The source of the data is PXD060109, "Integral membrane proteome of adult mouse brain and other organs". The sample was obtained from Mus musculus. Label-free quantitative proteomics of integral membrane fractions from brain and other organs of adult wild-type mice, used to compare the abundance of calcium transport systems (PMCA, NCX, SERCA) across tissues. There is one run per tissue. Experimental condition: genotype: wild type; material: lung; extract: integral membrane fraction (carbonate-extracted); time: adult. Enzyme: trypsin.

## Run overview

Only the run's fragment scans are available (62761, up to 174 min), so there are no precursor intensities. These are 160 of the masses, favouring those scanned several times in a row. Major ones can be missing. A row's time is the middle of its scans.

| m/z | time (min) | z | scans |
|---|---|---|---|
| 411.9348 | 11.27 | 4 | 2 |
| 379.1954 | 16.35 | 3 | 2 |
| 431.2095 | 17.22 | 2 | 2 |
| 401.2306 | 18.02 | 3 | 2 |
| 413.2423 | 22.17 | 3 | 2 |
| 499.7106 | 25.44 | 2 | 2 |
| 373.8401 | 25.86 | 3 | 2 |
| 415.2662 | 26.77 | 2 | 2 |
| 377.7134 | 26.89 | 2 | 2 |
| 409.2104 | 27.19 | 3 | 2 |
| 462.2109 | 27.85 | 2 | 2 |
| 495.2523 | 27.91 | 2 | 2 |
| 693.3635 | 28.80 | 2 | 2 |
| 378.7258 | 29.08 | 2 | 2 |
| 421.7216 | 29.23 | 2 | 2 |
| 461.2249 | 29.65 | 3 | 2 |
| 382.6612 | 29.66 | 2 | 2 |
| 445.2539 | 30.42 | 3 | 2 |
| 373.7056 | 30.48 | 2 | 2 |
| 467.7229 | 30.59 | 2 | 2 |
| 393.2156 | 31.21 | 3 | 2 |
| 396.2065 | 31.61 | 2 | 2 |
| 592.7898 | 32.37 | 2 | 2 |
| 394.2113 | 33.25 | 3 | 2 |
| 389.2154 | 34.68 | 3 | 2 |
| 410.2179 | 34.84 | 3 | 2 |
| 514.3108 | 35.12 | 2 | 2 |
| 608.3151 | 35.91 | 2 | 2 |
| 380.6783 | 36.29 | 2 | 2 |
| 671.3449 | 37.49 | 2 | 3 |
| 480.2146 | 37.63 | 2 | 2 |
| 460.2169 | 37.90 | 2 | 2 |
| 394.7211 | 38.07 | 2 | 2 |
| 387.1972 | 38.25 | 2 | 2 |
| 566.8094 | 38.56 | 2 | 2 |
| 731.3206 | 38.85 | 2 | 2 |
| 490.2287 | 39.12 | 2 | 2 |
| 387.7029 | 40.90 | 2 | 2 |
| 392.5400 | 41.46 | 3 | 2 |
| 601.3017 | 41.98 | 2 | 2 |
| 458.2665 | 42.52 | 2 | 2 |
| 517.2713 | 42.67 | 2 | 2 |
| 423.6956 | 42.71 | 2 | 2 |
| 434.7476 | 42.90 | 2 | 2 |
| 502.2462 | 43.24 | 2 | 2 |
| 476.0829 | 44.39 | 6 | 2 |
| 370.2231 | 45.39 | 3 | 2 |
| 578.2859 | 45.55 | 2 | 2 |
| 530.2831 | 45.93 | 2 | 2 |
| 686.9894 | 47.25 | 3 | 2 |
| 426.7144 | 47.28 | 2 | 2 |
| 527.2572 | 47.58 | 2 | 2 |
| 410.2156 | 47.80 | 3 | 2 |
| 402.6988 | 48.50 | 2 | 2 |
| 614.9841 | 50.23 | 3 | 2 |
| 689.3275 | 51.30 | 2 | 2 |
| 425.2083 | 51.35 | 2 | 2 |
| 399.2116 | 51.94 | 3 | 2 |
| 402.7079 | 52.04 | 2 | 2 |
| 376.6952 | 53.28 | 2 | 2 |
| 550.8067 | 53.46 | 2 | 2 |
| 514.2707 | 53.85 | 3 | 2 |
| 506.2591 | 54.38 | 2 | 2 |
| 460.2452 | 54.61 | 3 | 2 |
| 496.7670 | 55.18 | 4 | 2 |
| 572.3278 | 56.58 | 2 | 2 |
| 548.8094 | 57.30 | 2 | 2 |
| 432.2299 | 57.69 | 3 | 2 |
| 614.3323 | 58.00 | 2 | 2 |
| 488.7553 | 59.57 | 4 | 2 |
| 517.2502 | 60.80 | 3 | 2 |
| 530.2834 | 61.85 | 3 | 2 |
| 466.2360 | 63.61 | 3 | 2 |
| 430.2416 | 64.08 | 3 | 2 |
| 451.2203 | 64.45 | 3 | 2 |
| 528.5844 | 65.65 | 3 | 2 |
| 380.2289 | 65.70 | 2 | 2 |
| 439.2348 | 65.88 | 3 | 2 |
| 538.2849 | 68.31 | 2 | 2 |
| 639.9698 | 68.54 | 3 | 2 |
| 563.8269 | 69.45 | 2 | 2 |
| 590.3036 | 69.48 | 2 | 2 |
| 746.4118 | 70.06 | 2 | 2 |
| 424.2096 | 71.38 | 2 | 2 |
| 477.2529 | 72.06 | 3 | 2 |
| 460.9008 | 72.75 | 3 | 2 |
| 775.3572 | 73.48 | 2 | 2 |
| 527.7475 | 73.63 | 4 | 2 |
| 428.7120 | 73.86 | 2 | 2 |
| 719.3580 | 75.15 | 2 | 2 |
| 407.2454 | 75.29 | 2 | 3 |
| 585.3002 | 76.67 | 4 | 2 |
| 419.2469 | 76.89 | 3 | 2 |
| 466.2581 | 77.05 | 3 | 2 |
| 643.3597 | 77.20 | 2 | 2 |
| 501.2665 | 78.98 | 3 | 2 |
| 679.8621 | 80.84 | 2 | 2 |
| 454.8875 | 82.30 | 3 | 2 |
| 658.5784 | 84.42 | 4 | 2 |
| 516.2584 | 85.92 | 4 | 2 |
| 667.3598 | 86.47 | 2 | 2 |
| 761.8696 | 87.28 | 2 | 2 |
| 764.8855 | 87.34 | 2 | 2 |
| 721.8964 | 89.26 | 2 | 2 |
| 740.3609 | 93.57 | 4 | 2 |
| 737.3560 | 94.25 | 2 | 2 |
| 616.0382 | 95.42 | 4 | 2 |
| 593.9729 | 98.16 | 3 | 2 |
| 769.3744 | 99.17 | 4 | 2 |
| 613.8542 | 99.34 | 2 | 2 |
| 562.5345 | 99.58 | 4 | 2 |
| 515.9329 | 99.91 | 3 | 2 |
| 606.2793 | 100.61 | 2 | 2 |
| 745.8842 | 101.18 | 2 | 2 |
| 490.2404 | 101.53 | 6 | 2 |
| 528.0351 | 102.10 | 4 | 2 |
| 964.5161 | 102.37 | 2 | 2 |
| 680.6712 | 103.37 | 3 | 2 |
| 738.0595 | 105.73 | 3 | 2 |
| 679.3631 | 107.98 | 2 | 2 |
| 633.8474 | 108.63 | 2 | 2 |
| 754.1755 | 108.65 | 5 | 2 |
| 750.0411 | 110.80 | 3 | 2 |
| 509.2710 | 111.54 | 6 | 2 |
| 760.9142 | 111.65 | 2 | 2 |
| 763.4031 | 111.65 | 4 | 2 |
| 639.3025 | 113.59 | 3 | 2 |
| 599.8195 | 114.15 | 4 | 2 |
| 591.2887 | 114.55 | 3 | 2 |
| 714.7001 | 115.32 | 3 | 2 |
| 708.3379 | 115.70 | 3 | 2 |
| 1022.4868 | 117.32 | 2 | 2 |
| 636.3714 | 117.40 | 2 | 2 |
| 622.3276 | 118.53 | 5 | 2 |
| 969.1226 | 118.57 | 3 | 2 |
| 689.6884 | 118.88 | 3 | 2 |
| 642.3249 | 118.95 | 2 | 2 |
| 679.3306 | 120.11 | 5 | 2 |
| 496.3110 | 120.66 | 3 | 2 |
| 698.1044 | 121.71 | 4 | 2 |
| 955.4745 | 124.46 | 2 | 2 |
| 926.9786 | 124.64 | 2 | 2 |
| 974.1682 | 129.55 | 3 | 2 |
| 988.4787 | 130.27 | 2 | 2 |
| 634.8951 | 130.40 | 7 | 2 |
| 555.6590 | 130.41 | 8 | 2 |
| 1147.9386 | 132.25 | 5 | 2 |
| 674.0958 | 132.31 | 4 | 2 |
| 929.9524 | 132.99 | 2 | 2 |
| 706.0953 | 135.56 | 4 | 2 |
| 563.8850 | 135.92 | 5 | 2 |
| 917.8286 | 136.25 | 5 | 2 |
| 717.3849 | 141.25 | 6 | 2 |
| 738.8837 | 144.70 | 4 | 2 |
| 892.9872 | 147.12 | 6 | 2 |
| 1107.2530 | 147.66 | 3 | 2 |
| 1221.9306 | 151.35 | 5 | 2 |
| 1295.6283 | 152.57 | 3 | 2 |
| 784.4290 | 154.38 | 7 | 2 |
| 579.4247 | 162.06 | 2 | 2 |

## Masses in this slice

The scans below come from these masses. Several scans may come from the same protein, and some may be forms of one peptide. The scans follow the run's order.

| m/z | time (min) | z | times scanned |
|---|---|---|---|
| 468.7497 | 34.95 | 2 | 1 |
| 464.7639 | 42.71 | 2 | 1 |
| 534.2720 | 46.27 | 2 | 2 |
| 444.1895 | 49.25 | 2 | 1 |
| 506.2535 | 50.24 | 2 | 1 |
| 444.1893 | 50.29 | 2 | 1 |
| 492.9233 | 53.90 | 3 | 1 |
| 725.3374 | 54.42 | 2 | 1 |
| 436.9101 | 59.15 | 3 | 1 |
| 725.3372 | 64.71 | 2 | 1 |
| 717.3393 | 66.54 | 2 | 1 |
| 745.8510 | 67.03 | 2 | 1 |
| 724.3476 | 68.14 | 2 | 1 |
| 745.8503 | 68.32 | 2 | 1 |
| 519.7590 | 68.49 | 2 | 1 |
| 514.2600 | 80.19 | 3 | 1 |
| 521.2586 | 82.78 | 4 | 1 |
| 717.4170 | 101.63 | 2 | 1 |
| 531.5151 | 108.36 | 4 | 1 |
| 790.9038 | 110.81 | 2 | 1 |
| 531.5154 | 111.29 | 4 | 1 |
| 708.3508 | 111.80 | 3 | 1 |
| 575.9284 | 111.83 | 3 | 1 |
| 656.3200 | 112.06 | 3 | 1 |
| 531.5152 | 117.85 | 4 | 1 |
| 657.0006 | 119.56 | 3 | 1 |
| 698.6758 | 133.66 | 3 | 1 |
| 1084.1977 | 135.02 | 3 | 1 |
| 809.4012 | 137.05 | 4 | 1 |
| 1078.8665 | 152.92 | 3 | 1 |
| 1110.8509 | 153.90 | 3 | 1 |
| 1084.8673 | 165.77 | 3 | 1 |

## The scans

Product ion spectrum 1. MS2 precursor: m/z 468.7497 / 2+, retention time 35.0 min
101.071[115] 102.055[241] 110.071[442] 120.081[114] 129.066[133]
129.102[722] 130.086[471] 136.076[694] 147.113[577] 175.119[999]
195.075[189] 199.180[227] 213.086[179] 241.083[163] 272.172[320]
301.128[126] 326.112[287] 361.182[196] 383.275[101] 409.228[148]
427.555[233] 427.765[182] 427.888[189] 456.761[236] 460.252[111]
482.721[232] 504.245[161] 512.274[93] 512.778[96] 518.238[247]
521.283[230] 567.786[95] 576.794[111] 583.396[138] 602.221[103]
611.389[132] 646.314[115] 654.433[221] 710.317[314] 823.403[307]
Possible identities:
  ILREVC(triox)R [good, 90%]
Source protein: Methyltransferase like 7A1 (Tmt1a, Q8C6B0)
Peak labels: E immonium 102.055, y1 175.119, a2 199.180, y2 326.112, b3 383.275, a5 583.396, b5 611.389, y5 710.317, y6 823.403

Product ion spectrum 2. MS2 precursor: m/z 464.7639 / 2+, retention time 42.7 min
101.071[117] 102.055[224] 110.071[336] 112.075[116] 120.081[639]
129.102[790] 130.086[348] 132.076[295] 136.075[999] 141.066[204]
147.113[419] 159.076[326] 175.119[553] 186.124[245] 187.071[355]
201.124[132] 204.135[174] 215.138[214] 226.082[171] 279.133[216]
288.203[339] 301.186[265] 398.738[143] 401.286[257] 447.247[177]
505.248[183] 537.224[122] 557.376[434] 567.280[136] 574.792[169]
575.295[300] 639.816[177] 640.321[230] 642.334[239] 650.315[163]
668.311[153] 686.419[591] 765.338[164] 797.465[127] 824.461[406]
Possible identities:
  NQEK(fo)ILR [good, 90%]
Source protein: Methyltransferase like 7A1 (Tmt1a, Q8C6B0)
Peak labels: Q immonium 101.071, E immonium 102.055, y1 175.119, b2-NH3 226.082, y2 288.203, y6-H2O++ 398.738, y3 401.286, y4 557.376, y5 686.419

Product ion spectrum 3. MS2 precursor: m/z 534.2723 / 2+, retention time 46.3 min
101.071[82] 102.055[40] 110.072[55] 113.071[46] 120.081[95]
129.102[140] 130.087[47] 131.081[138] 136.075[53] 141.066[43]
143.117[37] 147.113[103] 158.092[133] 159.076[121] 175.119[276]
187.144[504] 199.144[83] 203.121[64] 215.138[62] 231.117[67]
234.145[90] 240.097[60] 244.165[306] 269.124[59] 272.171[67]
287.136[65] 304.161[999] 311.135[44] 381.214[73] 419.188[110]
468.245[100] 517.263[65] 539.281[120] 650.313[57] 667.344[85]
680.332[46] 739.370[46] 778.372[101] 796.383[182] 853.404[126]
Possible identities:
  (cam)-TIEQASFSK [fair, 70%]
Source protein: Methyltransferase like 7A1 (Tmt1a, Q8C6B0), if the peptide is right
Peak labels: Q immonium 101.071, E immonium 102.055, F immonium 120.081, y1-H2O 129.102, y1-NH3 130.087, a1 131.081, y1 147.113, b1 159.076, y2 234.145, a2 244.165, internal-QAS-H2O 269.124, internal-QAS 287.136, y3 381.214, y4 468.245, y5 539.281, y6-NH3 650.313, y6 667.344, y7-H2O 778.372, y7 796.383

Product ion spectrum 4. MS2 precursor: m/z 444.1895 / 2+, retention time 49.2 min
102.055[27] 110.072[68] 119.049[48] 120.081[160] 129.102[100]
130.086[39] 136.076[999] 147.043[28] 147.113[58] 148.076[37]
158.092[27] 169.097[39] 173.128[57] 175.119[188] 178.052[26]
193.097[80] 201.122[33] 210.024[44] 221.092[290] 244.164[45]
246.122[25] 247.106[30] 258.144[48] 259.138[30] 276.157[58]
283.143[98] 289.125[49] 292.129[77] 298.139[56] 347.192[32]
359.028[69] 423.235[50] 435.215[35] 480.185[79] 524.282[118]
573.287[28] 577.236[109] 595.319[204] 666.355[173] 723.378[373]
Possible identities:
  FYPPGC(triox)R [tentative, 45%]
Source protein: Methyltransferase like 7A1 (Tmt1a, Q8C6B0), if the peptide is right
Peak labels: F immonium 120.081, Y immonium 136.076, y1-NH3 158.092, y1 175.119, a2 283.143, y5++ 289.125, y4 480.185, y5 577.236

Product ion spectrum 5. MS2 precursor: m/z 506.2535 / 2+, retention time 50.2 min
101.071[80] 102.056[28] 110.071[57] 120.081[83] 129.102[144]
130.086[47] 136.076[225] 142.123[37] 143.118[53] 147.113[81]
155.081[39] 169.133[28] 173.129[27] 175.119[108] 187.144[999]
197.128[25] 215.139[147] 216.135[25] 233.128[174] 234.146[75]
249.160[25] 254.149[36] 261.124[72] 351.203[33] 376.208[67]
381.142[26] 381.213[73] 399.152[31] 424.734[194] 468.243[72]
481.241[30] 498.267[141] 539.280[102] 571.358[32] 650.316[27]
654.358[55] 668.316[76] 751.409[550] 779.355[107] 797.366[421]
Possible identities:
  TIEQ(deam)ASFSK [firm, 99%]
Source protein: Methyltransferase like 7A1 (Tmt1a, Q8C6B0)
Peak labels: E immonium 102.056, F immonium 120.081, y1-H2O 129.102, y1-NH3 130.086, y1 147.113, a2 187.144, b2-H2O 197.128, b2 215.139, y2-H2O 216.135, y2 234.146, y3 381.213, y4 468.243, y5 539.280, y6-H2O 650.316, y6 668.316, y7-H2O 779.355, y7 797.366

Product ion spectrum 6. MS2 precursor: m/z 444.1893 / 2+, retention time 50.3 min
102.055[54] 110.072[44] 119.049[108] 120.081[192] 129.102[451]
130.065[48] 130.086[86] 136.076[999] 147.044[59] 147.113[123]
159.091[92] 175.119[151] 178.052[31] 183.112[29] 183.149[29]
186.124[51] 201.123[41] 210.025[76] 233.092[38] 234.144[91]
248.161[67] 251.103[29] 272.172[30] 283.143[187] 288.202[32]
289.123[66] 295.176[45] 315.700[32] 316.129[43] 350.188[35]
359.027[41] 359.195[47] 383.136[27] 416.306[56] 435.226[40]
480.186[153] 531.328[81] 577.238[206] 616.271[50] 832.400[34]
Possible identities:
  FYPPGC(triox)R [good, 85%]
Source protein: Methyltransferase like 7A1 (Tmt1a, Q8C6B0)
Peak labels: F immonium 120.081, Y immonium 136.076, y1 175.119, a2 283.143, y5++ 289.123, y3 383.136, y4 480.186, y5 577.238

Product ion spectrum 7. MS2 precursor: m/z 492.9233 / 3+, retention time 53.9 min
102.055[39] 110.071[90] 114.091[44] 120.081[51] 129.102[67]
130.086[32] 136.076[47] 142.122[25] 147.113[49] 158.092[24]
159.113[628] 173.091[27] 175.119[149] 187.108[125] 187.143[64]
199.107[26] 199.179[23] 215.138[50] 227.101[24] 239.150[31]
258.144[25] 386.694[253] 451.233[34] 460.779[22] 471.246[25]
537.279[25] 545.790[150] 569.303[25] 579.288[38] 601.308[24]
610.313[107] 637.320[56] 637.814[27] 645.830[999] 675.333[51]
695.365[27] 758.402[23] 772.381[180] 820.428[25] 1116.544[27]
Possible identities:
  SVAENRQLQFER [firm, 99%]
Source protein: Methyltransferase like 7A1 (Tmt1a, Q8C6B0)
Peak labels: E immonium 102.055, F immonium 120.081, y1-NH3 158.092, a2 159.113, y1 175.119, b2 187.108, b3 258.144, y3 451.233, y8-NH3++ 537.279, y8++ 545.790, y4 579.288, y9-H2O++ 601.308, y9++ 610.313, y10-NH3++ 637.320, y10++ 645.830, y11++ 695.365, y6 820.428

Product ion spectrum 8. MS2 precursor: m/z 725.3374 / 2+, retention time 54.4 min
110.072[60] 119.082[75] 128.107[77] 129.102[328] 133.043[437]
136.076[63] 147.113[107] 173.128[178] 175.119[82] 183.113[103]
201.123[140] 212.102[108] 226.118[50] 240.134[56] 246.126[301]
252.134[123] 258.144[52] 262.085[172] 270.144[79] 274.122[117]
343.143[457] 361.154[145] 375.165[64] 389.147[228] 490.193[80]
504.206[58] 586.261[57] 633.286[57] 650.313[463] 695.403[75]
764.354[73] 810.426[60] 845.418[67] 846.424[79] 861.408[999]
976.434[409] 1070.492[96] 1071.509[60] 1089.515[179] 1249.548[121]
Possible identities:
  VTC(cam)IDPNP(ox)NFEK [fair, 70%]
Source protein: Methyltransferase like 7A1 (Tmt1a, Q8C6B0), if the peptide is right
Peak labels: y1-H2O 129.102, C(cam) immonium 133.043, y1 147.113, a2 173.128, b2-H2O 183.113, b2 201.123, internal-PN 212.102, internal-C(cam)I-CO 246.126, y2-H2O 258.144, internal-TC(cam) 262.085, internal-C(cam)I 274.122, b3-H2O 343.143, b3 361.154, internal-P(ox)NF 375.165, internal-C(cam)ID 389.147, internal-TC(cam)ID 490.193, internal-P(ox)NFE 504.206, internal-PNP(ox)NF 586.261, y5-NH3 633.286, y5 650.313, y6 764.354, y7 861.408, y8 976.434, y9-H2O 1071.509, y9 1089.515, y10 1249.548

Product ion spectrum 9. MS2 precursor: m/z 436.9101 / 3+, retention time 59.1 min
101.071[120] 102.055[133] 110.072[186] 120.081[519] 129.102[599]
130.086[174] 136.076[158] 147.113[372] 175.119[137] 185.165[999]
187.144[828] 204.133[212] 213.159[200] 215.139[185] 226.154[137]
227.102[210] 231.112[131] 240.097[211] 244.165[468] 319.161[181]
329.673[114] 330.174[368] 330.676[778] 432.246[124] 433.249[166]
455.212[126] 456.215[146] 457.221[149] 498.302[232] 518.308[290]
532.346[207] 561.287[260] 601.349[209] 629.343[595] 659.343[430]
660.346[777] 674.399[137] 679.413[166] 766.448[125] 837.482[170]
Possible identities:
  TIEQASFSK(cam)LK [fair, 70%]
Source protein: Methyltransferase like 7A1 (Tmt1a, Q8C6B0), if the peptide is right
Peak labels: Q immonium 101.071, E immonium 102.055, F immonium 120.081, y1-H2O 129.102, y1-NH3 130.086, y1 147.113, a2 187.144, b2 215.139, b4-NH3 455.212, y4 532.346, y5 679.413, y6 766.448, y7 837.482

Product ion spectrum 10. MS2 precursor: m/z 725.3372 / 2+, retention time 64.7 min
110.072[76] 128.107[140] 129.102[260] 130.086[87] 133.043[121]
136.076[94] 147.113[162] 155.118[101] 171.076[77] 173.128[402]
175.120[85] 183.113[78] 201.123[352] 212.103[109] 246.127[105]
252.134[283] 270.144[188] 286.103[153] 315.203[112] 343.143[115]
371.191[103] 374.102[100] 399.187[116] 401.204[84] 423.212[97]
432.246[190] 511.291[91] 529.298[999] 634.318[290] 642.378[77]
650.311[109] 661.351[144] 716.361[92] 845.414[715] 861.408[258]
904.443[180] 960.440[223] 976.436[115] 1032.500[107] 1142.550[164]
Possible identities: no confident match

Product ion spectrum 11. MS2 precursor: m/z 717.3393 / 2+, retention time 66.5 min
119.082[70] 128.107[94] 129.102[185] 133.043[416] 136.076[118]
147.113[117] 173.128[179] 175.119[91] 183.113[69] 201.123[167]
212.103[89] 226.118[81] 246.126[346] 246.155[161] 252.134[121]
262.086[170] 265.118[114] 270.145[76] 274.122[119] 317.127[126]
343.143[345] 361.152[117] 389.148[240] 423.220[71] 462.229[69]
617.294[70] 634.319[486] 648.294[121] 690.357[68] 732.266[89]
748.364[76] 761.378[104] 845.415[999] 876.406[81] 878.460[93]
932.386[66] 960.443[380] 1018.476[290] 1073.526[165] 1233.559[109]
Possible identities:
  VTC(cam)IDPNPNFEK [firm, 99%]
Source protein: Methyltransferase like 7A1 (Tmt1a, Q8C6B0)
Peak labels: y1-H2O 129.102, C(cam) immonium 133.043, y1 147.113, a2 173.128, b2-H2O 183.113, b2 201.123, internal-PN 212.103, internal-C(cam)I-CO 246.126, internal-TC(cam) 262.086, internal-C(cam)I 274.122, b3-H2O 343.143, b3 361.152, internal-C(cam)ID 389.148, y3 423.220, y5 634.319, y6 748.364, y7 845.415, y8 960.443, y9 1073.526, y10 1233.559

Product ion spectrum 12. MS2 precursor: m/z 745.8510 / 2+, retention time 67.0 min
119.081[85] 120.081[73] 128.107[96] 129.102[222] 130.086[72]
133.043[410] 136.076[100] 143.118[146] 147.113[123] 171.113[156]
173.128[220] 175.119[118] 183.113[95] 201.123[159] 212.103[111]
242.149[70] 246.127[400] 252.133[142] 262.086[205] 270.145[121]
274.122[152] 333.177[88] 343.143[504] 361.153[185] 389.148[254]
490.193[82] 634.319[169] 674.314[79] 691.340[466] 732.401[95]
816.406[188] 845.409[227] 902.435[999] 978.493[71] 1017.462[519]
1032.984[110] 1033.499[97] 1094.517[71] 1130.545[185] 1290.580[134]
Against scan 11, the neutral mass is about 57.02 Da heavier. Recurring here: scan 11's b2, b3 and y1. Moved by the same mass: scan 11's y5 to 691.340, y7 to 902.435, y8 to 1017.462, y9 to 1130.545, y10 to 1290.580.
Possible identities:
  VTC(cam)IDPNPNFE(cam)K [good, 90%]
Source protein: Methyltransferase like 7A1 (Tmt1a, Q8C6B0)
Peak labels: F immonium 120.081, y1-H2O 129.102, y1-NH3 130.086, C(cam) immonium 133.043, y1 147.113, a2 173.128, b2-H2O 183.113, b2 201.123, internal-PN 212.103, internal-C(cam)I-CO 246.127, internal-TC(cam) 262.086, internal-C(cam)I 274.122, y2 333.177, b3-H2O 343.143, b3 361.153, internal-C(cam)ID 389.148, internal-TC(cam)ID 490.193, y5-NH3 674.314, y5 691.340, y7 902.435, y8 1017.462, y9 1130.545, y10 1290.580

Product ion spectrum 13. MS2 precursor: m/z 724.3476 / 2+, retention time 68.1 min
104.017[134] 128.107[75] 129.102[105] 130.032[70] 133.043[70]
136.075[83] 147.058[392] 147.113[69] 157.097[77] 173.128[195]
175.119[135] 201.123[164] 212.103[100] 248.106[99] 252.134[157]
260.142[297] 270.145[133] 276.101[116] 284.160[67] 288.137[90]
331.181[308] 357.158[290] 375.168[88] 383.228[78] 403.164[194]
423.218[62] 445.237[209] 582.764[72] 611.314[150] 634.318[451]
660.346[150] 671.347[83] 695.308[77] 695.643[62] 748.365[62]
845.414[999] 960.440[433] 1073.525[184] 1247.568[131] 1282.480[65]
Against scan 11, this peptide measures about 14.02 Da heavier. Shared peaks include that scan's b2, y1, y3, y5, y6, y7, y8 and y9. Shifted by that mass: scan 11's b3 to 375.168, y10 to 1247.568.
Possible identities:
  VTC(pam)IDPNPNFEK [good, 90%]
Source protein: Methyltransferase like 7A1 (Tmt1a, Q8C6B0)
Peak labels: y1-H2O 129.102, y1 147.113, a2 173.128, b2 201.123, internal-PN 212.103, internal-TC(pam)-CO 248.106, internal-C(pam)I-CO 260.142, internal-TC(pam) 276.101, internal-C(pam)I 288.137, b3-H2O 357.158, b3 375.168, internal-C(pam)ID 403.164, y3 423.218, y5 634.318, y6 748.365, y7 845.414, y8 960.440, y9 1073.525, y10 1247.568

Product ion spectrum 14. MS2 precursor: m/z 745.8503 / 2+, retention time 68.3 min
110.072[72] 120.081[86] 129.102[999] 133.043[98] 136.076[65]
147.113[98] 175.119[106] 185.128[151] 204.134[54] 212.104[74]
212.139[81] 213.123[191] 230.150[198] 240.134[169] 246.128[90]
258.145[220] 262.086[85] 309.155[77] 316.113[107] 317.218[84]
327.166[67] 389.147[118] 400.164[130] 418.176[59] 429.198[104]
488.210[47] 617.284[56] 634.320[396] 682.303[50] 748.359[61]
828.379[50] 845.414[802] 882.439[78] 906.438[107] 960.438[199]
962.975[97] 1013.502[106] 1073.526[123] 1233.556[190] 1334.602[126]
Relative to scan 11, this peptide measures about 57.02 Da heavier. Recurring here: scan 11's y1, y5, y6, y7, y8, y9 and y10. Shifted by that mass: that scan's b2 to 258.145, b3 to 418.176.
Possible identities:
  (cam)-VTC(cam)IDPNPNFEK [fair, 80%]
Source protein: Methyltransferase like 7A1 (Tmt1a, Q8C6B0), if the peptide is right
Peak labels: F immonium 120.081, a1 129.102, C(cam) immonium 133.043, y1 147.113, internal-PN 212.104, a2 230.150, b2-H2O 240.134, b2 258.145, internal-TC(cam) 262.086, internal-PNP 309.155, internal-C(cam)ID 389.147, b3-H2O 400.164, b3 418.176, internal-PNFE 488.210, y10++ 617.284, y5 634.320, y6 748.359, y7 845.414, y8 960.438, y9 1073.526, y10 1233.556, y11 1334.602

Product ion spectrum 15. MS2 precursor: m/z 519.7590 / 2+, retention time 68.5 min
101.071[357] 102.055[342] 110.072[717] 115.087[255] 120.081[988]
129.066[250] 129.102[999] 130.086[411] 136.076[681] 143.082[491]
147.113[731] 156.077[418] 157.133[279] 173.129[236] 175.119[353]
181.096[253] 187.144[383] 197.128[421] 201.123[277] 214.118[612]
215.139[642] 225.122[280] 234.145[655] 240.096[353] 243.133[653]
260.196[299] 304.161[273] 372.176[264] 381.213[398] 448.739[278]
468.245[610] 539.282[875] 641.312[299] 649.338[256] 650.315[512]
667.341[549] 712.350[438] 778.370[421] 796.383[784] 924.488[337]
Relative to scan 5, this peptide measures about 27.01 Da heavier. Recurring here: that scan's y1, y2, y3, y4 and y5.
Possible identities:
  (fo)-TIEQASFSK [good, 85%]
Source protein: Methyltransferase like 7A1 (Tmt1a, Q8C6B0)
Peak labels: Q immonium 101.071, a1 102.055, F immonium 120.081, y1-H2O 129.102, y1-NH3 130.086, y1 147.113, a2 215.139, b2-H2O 225.122, y2 234.145, b2 243.133, b3 372.176, y3 381.213, y4 468.245, y5 539.282, y6-NH3 650.315, y6 667.341, y7-H2O 778.370, y7 796.383

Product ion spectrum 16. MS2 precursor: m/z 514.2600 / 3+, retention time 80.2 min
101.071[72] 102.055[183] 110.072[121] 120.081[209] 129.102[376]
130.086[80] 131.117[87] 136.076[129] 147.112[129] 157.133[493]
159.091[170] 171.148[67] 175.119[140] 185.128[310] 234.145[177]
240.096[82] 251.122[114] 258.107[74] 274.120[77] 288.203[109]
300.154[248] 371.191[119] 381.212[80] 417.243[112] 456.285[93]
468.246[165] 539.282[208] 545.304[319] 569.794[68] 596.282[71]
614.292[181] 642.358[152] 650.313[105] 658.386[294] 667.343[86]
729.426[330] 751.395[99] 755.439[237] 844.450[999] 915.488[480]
Compared with scan 15, this peptide measures about 502.25 Da heavier. The peaks in common include that scan's y1, y2, y3, y4, y5 and y6.
Possible identities:
  ESWKTIEQASFSK [firm, 99%]
Source protein: Methyltransferase like 7A1 (Tmt1a, Q8C6B0)
Peak labels: Q immonium 101.071, a1 102.055, F immonium 120.081, y1-H2O 129.102, y1-NH3 130.086, y1 147.112, W immonium 159.091, y2 234.145, internal-IEQ 371.191, y3 381.212, y4 468.246, y5 539.282, b5-H2O 614.292, y6-NH3 650.313, y6 667.343

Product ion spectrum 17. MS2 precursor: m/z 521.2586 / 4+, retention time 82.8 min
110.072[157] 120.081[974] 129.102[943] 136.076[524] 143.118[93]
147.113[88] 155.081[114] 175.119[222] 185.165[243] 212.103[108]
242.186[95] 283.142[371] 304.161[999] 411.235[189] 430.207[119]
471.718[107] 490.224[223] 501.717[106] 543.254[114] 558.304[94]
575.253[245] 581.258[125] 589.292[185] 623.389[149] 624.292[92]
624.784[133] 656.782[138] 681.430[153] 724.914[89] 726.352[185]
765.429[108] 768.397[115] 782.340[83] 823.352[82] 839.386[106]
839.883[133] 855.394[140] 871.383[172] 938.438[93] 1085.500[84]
Possible identities:
  VLKPGGAFYFM(ox)EHVADER [firm, 99%]
Source protein: Methyltransferase like 7A1 (Tmt1a, Q8C6B0)
Peak labels: H immonium 110.072, F immonium 120.081, Y immonium 136.076, internal-PG 155.081, y1 175.119, a2 185.165, internal-PGG 212.103, internal-LK 242.186, internal-PGGA 283.142, y2 304.161, internal-PGGAF 430.207, y4 490.224, y8++ 501.717, y9-CH4SO++ 543.254, y9++ 575.253, y15+++ 581.258, y5 589.292, b7 623.389, y10-CH4SO++ 624.784, y10++ 656.782, y6 726.352, y15-CH4SO++ 839.386, y15-CH4SO++ isotope 839.883, y7 855.394, y15++ 871.383, y9-CH4SO 1085.500

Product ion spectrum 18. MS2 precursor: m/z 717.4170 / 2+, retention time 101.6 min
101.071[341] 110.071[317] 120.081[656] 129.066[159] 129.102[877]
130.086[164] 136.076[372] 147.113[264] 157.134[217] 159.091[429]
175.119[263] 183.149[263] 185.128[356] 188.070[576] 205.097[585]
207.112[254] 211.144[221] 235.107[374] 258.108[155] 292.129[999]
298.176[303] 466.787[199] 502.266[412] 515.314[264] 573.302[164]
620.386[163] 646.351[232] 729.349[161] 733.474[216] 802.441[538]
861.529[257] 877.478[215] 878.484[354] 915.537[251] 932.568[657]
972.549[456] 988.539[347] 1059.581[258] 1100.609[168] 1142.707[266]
Possible identities:
  LKLQHIQAPLSW [good, 95%]
Source protein: Methyltransferase like 7A1 (Tmt1a, Q8C6B0)
Peak labels: Q immonium 101.071, H immonium 110.071, W immonium 159.091, y1 205.097, y2 292.129, internal-PLS 298.176, b8++ 466.787, y4 502.266, b9++ 515.314, y5 573.302, b5 620.386, b6 733.474, b7 861.529, b8-NH3 915.537, b8 932.568, b10 1142.707

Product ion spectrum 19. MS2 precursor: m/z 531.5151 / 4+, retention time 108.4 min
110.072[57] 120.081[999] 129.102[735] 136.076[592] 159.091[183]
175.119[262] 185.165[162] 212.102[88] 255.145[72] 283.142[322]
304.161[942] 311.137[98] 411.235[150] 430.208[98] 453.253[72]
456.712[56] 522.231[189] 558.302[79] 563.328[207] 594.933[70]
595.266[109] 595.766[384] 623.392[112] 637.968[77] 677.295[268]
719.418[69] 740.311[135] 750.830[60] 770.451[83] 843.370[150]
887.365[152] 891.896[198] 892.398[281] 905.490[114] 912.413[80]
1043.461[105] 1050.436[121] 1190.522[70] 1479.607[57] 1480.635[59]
Compared with scan 17, the neutral mass is about 41.03 Da heavier. Shared peaks include that scan's b7, y1 and y2. Moved by the same mass, divided by the ion's charge: that scan's y8++ to 522.231, y9++ to 595.766, y10++ to 677.295, y15++ to 891.896, y15+++ to 594.933.
Possible identities:
  VLKPGGAFYFMEH(cam)VADER [tentative, 55%]
  VLKPGGAFYFMEHVAD(cam)ER [speculative, 10%]
  VLKPGGAFYFME(cam)HVADER [speculative, 5%]
These differ only in where the modification sits.
Source protein: Methyltransferase like 7A1 (Tmt1a, Q8C6B0), if the peptide is right
Peak labels, taking the likeliest candidate: H immonium 110.072, F immonium 120.081, Y immonium 136.076, y1 175.119, a2 185.165, internal-PGG 212.102, internal-PGGA 283.142, y2 304.161, internal-FY 311.137, internal-PGGAF 430.208, y7++ 456.712, y8++ 522.231, y15+++ 594.933, y15+++ isotope 595.266, y9++ 595.766, b7 623.392, y10++ 677.295, y11++ 750.830, b8 770.451, y14++ 843.370, y15++ 891.896, y15++ isotope 892.398, y7 912.413, y8 1043.461, y9 1190.522

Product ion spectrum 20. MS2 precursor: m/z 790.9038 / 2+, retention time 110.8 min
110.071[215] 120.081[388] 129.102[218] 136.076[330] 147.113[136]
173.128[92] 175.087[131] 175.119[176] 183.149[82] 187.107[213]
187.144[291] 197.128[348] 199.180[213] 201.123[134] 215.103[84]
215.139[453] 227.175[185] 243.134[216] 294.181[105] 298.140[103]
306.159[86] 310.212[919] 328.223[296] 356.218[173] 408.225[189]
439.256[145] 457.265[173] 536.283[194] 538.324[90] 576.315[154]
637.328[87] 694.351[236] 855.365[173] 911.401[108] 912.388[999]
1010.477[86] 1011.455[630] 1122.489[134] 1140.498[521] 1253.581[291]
Possible identities: unidentified

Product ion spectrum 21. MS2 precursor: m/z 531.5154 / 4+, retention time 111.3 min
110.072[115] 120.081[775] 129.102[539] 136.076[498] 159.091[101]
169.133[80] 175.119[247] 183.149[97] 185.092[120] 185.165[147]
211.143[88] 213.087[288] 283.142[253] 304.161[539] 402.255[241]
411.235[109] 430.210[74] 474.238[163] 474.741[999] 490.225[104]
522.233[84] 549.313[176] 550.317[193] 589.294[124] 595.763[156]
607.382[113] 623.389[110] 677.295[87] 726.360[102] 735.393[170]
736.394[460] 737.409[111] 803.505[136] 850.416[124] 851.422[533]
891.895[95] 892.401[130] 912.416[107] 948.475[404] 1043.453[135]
Possible identities:
  VLKPGGAFYFMEH(cam)VADER [tentative, 40%]
  VLKPGGAFYFME(cam)HVADER [speculative, 30%]
These differ only in where the modification sits.
Source protein: Methyltransferase like 7A1 (Tmt1a, Q8C6B0), if the peptide is right
Peak labels, taking the likeliest candidate: H immonium 110.072, F immonium 120.081, Y immonium 136.076, y1 175.119, a2 185.165, b4-NH3++ 211.143, internal-PGGA 283.142, y2 304.161, internal-PGGAF 430.210, y4 490.225, y8++ 522.233, y5 589.294, y9++ 595.763, b7 623.389, y10++ 677.295, y15++ 891.895, y15++ isotope 892.401, y7 912.416, y8 1043.453

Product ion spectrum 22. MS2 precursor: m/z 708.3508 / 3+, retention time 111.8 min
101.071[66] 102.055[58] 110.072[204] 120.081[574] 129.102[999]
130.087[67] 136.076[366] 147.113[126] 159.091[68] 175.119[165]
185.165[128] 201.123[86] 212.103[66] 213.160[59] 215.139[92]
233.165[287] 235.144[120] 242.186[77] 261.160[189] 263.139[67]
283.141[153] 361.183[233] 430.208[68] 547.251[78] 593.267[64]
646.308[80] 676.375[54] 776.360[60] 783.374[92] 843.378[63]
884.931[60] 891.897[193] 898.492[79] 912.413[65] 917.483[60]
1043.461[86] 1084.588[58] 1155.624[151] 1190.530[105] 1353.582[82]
Possible identities:
  VLKPGGAFYFMEHVADE(cam)R [fair, 75%]
Source protein: Methyltransferase like 7A1 (Tmt1a, Q8C6B0), if the peptide is right
Peak labels: E immonium 102.055, H immonium 110.072, F immonium 120.081, Y immonium 136.076, y1 175.119, a2 185.165, internal-PGG 212.103, b2 213.160, internal-LK 242.186, internal-PGGA 283.141, y2 361.183, internal-PGGAF 430.208, y4 547.251, y5 646.308, y6 783.374, y14++ 843.378, y15++ 891.897, y7 912.413, y8 1043.461, y9 1190.530, y10 1353.582

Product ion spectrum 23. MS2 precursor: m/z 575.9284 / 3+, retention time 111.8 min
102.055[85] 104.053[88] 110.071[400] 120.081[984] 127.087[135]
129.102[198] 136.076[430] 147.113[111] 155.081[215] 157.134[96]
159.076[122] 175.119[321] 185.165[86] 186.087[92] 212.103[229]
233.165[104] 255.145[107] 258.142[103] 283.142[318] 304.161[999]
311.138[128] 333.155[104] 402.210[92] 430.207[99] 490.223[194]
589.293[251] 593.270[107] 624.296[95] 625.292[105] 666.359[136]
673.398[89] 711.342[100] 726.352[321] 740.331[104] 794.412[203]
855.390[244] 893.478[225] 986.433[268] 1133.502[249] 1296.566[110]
Relative to scan 17, the neutral mass is about 356.24 Da lighter. Shared peaks include that scan's y1, y2, y4, y5, y6 and y7.
Possible identities:
  PGGAFYFMEHVADER [firm, 99%]
Source protein: Methyltransferase like 7A1 (Tmt1a, Q8C6B0)
Peak labels: E immonium 102.055, M immonium 104.053, H immonium 110.071, F immonium 120.081, a2 127.087, Y immonium 136.076, b2 155.081, y1 175.119, internal-GGA 186.087, b3 212.103, a4 255.145, b4 283.142, y2 304.161, internal-FY 311.138, internal-GGAF 333.155, a5 402.210, b5 430.207, y4 490.223, y5 589.293, b6 593.270, y6 726.352, b7 740.331, y7 855.390, y8 986.433, y9 1133.502, y10 1296.566

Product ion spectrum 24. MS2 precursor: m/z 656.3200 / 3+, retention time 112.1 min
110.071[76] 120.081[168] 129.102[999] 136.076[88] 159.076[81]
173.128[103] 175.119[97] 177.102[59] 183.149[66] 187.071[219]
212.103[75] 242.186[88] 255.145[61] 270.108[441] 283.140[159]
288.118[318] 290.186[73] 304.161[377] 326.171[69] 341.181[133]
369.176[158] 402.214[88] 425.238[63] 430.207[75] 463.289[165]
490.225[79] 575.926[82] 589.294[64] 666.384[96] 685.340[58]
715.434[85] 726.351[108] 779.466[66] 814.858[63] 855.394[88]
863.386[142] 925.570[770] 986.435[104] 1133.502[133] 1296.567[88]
Against scan 23, this peptide measures about 241.17 Da heavier. The peaks in common include that scan's y2, y4, y5, y6, y7, y8, y9 and y10.
Possible identities:
  LKPGGAFYFMEHVADER [firm, 99%]
Source protein: Methyltransferase like 7A1 (Tmt1a, Q8C6B0)
Peak labels: H immonium 110.071, F immonium 120.081, Y immonium 136.076, y1 175.119, internal-PGG 212.103, b2 242.186, internal-PGGA 283.140, y2 304.161, internal-PGGAF 430.207, y4 490.225, y15+++ 575.926, y5 589.294, y6 726.351, y14++ 814.858, y7 855.394, y15++ 863.386, y8 986.435, y9 1133.502, y10 1296.567

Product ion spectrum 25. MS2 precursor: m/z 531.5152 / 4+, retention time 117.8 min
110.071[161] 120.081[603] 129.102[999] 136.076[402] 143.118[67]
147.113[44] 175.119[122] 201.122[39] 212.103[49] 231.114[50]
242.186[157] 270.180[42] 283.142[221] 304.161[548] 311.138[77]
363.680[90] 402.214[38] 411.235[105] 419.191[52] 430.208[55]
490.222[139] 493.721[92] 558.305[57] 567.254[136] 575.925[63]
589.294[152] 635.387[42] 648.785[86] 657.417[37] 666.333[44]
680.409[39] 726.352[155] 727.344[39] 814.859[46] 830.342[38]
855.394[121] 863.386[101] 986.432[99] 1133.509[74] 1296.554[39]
Compared with scan 17, this peptide measures about 41.03 Da heavier. The peaks in common include that scan's y1, y2, y4, y5, y6 and y7.
Possible identities:
  (cam)-VLKPGGAFYFMEHVADER [fair, 70%]
Source protein: Methyltransferase like 7A1 (Tmt1a, Q8C6B0), if the peptide is right
Peak labels: H immonium 110.071, F immonium 120.081, a1 129.102, Y immonium 136.076, y1 175.119, internal-PGG 212.103, a2 242.186, b2 270.180, internal-PGGA 283.142, y2 304.161, internal-FY 311.138, y6++ 363.680, y3 419.191, internal-PGGAF 430.208, y4 490.222, y8++ 493.721, y9++ 567.254, y15+++ 575.925, y5 589.294, y10++ 648.785, b7 680.409, y6 726.352, y14++ 814.859, y7 855.394, y15++ 863.386, y8 986.432, y9 1133.509, y10 1296.554

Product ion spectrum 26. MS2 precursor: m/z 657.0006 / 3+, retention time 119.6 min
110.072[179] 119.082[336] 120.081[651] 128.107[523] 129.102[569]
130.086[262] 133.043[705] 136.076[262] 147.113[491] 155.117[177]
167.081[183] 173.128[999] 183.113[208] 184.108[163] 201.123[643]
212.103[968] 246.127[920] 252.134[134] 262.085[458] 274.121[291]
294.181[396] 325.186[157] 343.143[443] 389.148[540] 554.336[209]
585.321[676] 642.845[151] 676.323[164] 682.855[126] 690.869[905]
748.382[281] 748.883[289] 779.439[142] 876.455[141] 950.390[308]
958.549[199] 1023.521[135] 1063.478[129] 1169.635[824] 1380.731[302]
Compared with scan 12, the neutral mass is about 478.29 Da heavier. Shared peaks include scan 12's b2 and y1. Moved by the same mass: scan 12's y5 to 1169.635 (y9 here), y7 to 1380.731 (y11 here).
Possible identities:
  VTC(cam)IDPNPNFEKFLFK [firm, 99%]
Source protein: Methyltransferase like 7A1 (Tmt1a, Q8C6B0)
Peak labels: F immonium 120.081, y1-H2O 129.102, y1-NH3 130.086, C(cam) immonium 133.043, y1 147.113, a2 173.128, b2-H2O 183.113, internal-PN-CO 184.108, b2 201.123, internal-PN 212.103, internal-C(cam)I-CO 246.127, internal-TC(cam) 262.085, internal-C(cam)I 274.121, y2 294.181, b3-H2O 343.143, internal-C(cam)ID 389.148, y4 554.336, y9++ 585.321, y11++ 690.869, y12++ 748.382, y12++ isotope 748.883, y9 1169.635, y11 1380.731

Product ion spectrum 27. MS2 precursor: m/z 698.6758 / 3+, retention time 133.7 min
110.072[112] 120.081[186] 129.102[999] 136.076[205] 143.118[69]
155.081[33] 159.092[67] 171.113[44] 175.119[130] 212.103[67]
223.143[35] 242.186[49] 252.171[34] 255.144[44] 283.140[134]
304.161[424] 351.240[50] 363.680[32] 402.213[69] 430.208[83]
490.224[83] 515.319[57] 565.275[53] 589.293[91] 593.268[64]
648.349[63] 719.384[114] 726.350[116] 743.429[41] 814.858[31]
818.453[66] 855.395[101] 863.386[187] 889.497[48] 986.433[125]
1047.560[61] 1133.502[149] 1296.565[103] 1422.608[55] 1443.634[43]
Relative to scan 17, the neutral mass is about 12.00 Da heavier. The peaks in common include scan 17's y1, y2, y4, y5, y6 and y7.
Possible identities:
  (fo)-VLKPGGAFYFMEHVADER [fair, 80%]
  VLK(fo)PGGAFYFMEHVADER [speculative, 5%]
These differ only in where the modification sits.
Source protein: Methyltransferase like 7A1 (Tmt1a, Q8C6B0)
Peak labels, taking the likeliest candidate: H immonium 110.072, F immonium 120.081, Y immonium 136.076, internal-VA-CO 143.118, internal-PG 155.081, internal-VA 171.113, y1 175.119, internal-PGG 212.103, b2-H2O 223.143, internal-LK 242.186, internal-PGGA 283.140, y2 304.161, b3-H2O 351.240, y6++ 363.680, internal-PGGAF 430.208, y4 490.224, y5 589.293, internal-PGGAFY 593.268, y6 726.350, y14++ 814.858, y7 855.395, y15++ 863.386, y8 986.433, y9 1133.502, y10 1296.565, y11 1443.634

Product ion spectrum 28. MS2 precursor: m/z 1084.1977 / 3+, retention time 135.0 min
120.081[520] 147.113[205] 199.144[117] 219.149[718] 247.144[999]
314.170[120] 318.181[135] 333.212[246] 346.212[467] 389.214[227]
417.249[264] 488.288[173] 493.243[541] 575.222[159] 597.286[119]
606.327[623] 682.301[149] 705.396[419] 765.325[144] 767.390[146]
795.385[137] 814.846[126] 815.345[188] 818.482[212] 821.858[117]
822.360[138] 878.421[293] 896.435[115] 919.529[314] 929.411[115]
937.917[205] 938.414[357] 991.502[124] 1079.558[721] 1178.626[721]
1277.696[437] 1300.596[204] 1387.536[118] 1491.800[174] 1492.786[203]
Possible identities:
  FVVAAGEDM(ox)HQVTDGSVDVVVC(cam)TLVLC(cam)SVK [firm, 99%]
Source protein: Methyltransferase like 7A1 (Tmt1a, Q8C6B0)
Peak labels: F immonium 120.081, y1 147.113, internal-VV 199.144, a2 219.149, b2 247.144, internal-VDV 314.170, y3 333.212, b3 346.212, b4 417.249, b5 488.288, y4 493.243, y5 606.327, y6 705.396, y7 818.482, b16-H2O++ 821.858, b16-NH3++ 822.360, y8 919.529, b18++ 937.917, b18++ isotope 938.414, y9 1079.558, y10 1178.626, y11 1277.696, b12 1300.596, y13 1491.800

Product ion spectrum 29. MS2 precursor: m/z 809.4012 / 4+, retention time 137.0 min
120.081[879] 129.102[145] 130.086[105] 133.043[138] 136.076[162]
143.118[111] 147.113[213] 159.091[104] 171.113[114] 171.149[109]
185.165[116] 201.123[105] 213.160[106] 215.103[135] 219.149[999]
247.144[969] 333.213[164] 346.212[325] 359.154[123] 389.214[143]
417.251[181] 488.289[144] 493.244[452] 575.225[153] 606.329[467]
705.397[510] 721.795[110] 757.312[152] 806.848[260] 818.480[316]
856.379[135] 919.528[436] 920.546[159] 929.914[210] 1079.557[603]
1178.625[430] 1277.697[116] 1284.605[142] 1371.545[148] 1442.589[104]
Relative to scan 28, this peptide measures about 16.00 Da lighter. Recurring here: scan 28's y4, y5, y6, y7, y8, y9, y10 and y11. Moved by the same mass, divided by the ion's charge: scan 28's b12 to 1284.605, b18++ to 929.914.
Possible identities:
  FVVAAGEDMHQVTDGSVDVVVC(cam)TLVLC(cam)SVK [firm, 99%]
Source protein: Methyltransferase like 7A1 (Tmt1a, Q8C6B0)
Peak labels: F immonium 120.081, y1-H2O 129.102, y1-NH3 130.086, C(cam) immonium 133.043, internal-VA-CO 143.118, y1 147.113, internal-VA 171.113, internal-LV-CO 185.165, internal-VT 201.123, internal-LV 213.160, internal-VD 215.103, a2 219.149, b2 247.144, y3 333.213, b3 346.212, internal-DGSV 359.154, b4 417.251, b5 488.289, y4 493.244, y5 606.329, y6 705.397, y7 818.480, y8 919.528, b18++ 929.914, y9 1079.557, y10 1178.625, y11 1277.697, b12 1284.605

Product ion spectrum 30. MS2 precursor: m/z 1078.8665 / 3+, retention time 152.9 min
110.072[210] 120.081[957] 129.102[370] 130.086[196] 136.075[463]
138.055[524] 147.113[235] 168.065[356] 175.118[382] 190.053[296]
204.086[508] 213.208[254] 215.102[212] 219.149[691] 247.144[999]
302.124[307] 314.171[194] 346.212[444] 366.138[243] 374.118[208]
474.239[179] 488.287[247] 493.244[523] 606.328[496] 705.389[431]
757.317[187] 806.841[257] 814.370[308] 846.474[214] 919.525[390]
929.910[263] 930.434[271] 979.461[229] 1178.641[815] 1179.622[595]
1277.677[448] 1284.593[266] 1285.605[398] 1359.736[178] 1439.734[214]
Same neutral mass as scan 29, at another charge, but 16 min later. Recurring here: that scan's b18++, y1, y4, y5, y6, y8, y10 and y11.
Possible identities:
  FVVAAGEDMHQVTDGSVDVVVC(cam)TLVLC(cam)SVK [good, 90%]
Source protein: Methyltransferase like 7A1 (Tmt1a, Q8C6B0)
Peak labels: H immonium 110.072, F immonium 120.081, y1-H2O 129.102, y1-NH3 130.086, y1 147.113, internal-VD 215.102, a2 219.149, b2 247.144, internal-VDV 314.171, b3 346.212, internal-VC(cam)TL 474.239, b5 488.287, y4 493.244, y5 606.328, y6 705.389, b16-NH3++ 814.370, y8 919.525, b18++ 929.910, b19++ 979.461, y10 1178.641, y11 1277.677, b12 1284.593, b12 isotope 1285.605, y12-NH3 1359.736

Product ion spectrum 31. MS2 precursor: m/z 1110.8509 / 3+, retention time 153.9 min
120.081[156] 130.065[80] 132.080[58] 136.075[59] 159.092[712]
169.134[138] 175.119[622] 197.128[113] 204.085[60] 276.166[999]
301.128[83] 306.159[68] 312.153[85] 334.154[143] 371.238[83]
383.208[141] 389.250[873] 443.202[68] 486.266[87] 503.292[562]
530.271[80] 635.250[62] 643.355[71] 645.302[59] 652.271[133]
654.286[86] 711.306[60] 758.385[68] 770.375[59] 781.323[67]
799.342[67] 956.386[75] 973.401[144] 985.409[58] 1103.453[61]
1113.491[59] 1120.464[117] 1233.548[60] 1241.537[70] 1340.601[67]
Possible identities:
  STWNYFWQQVLDPVWFLFFDGC(triox)NLTR [good, 90%]
Source protein: Methyltransferase like 7A1 (Tmt1a, Q8C6B0)
Peak labels: F immonium 120.081, Y immonium 136.075, W immonium 159.092, internal-PV-CO 169.134, y1 175.119, internal-PV 197.128, y2 276.166, internal-WN 301.128, internal-FW-CO 306.159, internal-DPV 312.153, internal-FW 334.154, y3-H2O 371.238, internal-PVW 383.208, y3 389.250, internal-WQQ 443.202, y4-NH3 486.266, y4 503.292, internal-PVWF 530.271, b5-NH3 635.250, internal-PVWFL 643.355, b5 652.271, y5 654.286, y6 711.306, b6-H2O 781.323, b6 799.342, y8-NH3 956.386, y8 973.401, b7 985.409, y9-NH3 1103.453, y9 1120.464, y10 1233.548, b9 1241.537, b10 1340.601

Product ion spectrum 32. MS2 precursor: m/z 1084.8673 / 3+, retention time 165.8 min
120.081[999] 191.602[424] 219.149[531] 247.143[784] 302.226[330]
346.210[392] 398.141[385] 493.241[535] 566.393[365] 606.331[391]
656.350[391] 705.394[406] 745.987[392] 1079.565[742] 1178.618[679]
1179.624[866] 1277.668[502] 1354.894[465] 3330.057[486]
Possible identities:
  FVVAAGEDM(ox)HQVTDGSVDVVVC(cam)TLVLC(cam)SVK as its M+2 isotope [tentative, 55%]
  FVVAAGEDMH(ox)QVTDGSVDVVVC(cam)TLVLC(cam)SVK as its M+2 isotope [speculative, 5%]
These differ only in where the modification sits.
Source protein: Methyltransferase like 7A1 (Tmt1a, Q8C6B0), if the peptide is right
Peak labels, taking the likeliest candidate: F immonium 120.081, a2 219.149, b2 247.143, b3 346.210, y4 493.241, y5 606.331, b7-H2O 656.350, y6 705.394, y9 1079.565, y10 1178.618, y10 isotope 1179.624

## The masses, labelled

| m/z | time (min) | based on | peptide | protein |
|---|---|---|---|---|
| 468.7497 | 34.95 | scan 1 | ILREVC(triox)R | Tmt1a |
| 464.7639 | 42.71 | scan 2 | NQEK(fo)ILR | Tmt1a |
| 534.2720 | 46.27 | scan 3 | (cam)-TIEQASFSK (uncertain) | Tmt1a, if the peptide is right |
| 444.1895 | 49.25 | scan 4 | FYPPGC(triox)R (only a guess) | Tmt1a, if the peptide is right |
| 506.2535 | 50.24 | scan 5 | TIEQ(deam)ASFSK | Tmt1a |
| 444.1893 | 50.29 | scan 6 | FYPPGC(triox)R | Tmt1a |
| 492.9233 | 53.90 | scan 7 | SVAENRQLQFER | Tmt1a |
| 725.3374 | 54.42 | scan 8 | VTC(cam)IDPNP(ox)NFEK (uncertain) | Tmt1a, if the peptide is right |
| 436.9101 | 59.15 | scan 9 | TIEQASFSK(cam)LK (uncertain) | Tmt1a, if the peptide is right |
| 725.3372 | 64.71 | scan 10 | unknown | - |
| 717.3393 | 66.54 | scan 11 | VTC(cam)IDPNPNFEK | Tmt1a |
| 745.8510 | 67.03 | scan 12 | VTC(cam)IDPNPNFE(cam)K | Tmt1a |
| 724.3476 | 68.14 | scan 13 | VTC(pam)IDPNPNFEK | Tmt1a |
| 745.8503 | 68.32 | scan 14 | (cam)-VTC(cam)IDPNPNFEK (uncertain) | Tmt1a, if the peptide is right |
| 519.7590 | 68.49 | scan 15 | (fo)-TIEQASFSK | Tmt1a |
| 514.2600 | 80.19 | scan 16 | ESWKTIEQASFSK | Tmt1a |
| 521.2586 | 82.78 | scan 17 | VLKPGGAFYFM(ox)EHVADER | Tmt1a |
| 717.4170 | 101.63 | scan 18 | LKLQHIQAPLSW | Tmt1a |
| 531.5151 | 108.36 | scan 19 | VLKPGGAFYFMEH(cam)VADER (uncertain) | Tmt1a, if the peptide is right |
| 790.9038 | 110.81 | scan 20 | unknown | - |
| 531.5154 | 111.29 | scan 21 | VLKPGGAFYFMEH(cam)VADER (only a guess) | Tmt1a, if the peptide is right |
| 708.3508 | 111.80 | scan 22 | VLKPGGAFYFMEHVADE(cam)R (uncertain) | Tmt1a, if the peptide is right |
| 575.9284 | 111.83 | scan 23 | PGGAFYFMEHVADER | Tmt1a |
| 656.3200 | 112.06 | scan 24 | LKPGGAFYFMEHVADER | Tmt1a |
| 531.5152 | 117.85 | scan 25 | (cam)-VLKPGGAFYFMEHVADER (uncertain) | Tmt1a, if the peptide is right |
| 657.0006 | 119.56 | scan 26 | VTC(cam)IDPNPNFEKFLFK | Tmt1a |
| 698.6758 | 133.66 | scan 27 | (fo)-VLKPGGAFYFMEHVADER (site uncertain) | Tmt1a |
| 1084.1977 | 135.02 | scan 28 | FVVAAGEDM(ox)HQVTDGSVDVVVC(cam)TLVLC(cam)SVK | Tmt1a |
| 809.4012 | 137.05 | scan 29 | FVVAAGEDMHQVTDGSVDVVVC(cam)TLVLC(cam)SVK | Tmt1a |
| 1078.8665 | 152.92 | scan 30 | FVVAAGEDMHQVTDGSVDVVVC(cam)TLVLC(cam)SVK | Tmt1a |
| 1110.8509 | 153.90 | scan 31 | STWNYFWQQVLDPVWFLFFDGC(triox)NLTR | Tmt1a |
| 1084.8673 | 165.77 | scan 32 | FVVAAGEDM(ox)HQVTDGSVDVVVC(cam)TLVLC(cam)SVK as its M+2 isotope (uncertain) | Tmt1a, if the peptide is right |

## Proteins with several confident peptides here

- Scans 1, 2, 5, 6, 7, 11, 12, 13, 15, 16, 17, 18, 23, 24, 26, 27, 28, 29, 30 and 31: 14 peptides of Methyltransferase like 7A1 (Tmt1a, Q8C6B0). These scans cover residues 87-231 of its 244 residues. Scans 3, 4, 8, 9, 14, 19, 21, 22, 25 and 32 may belong here too.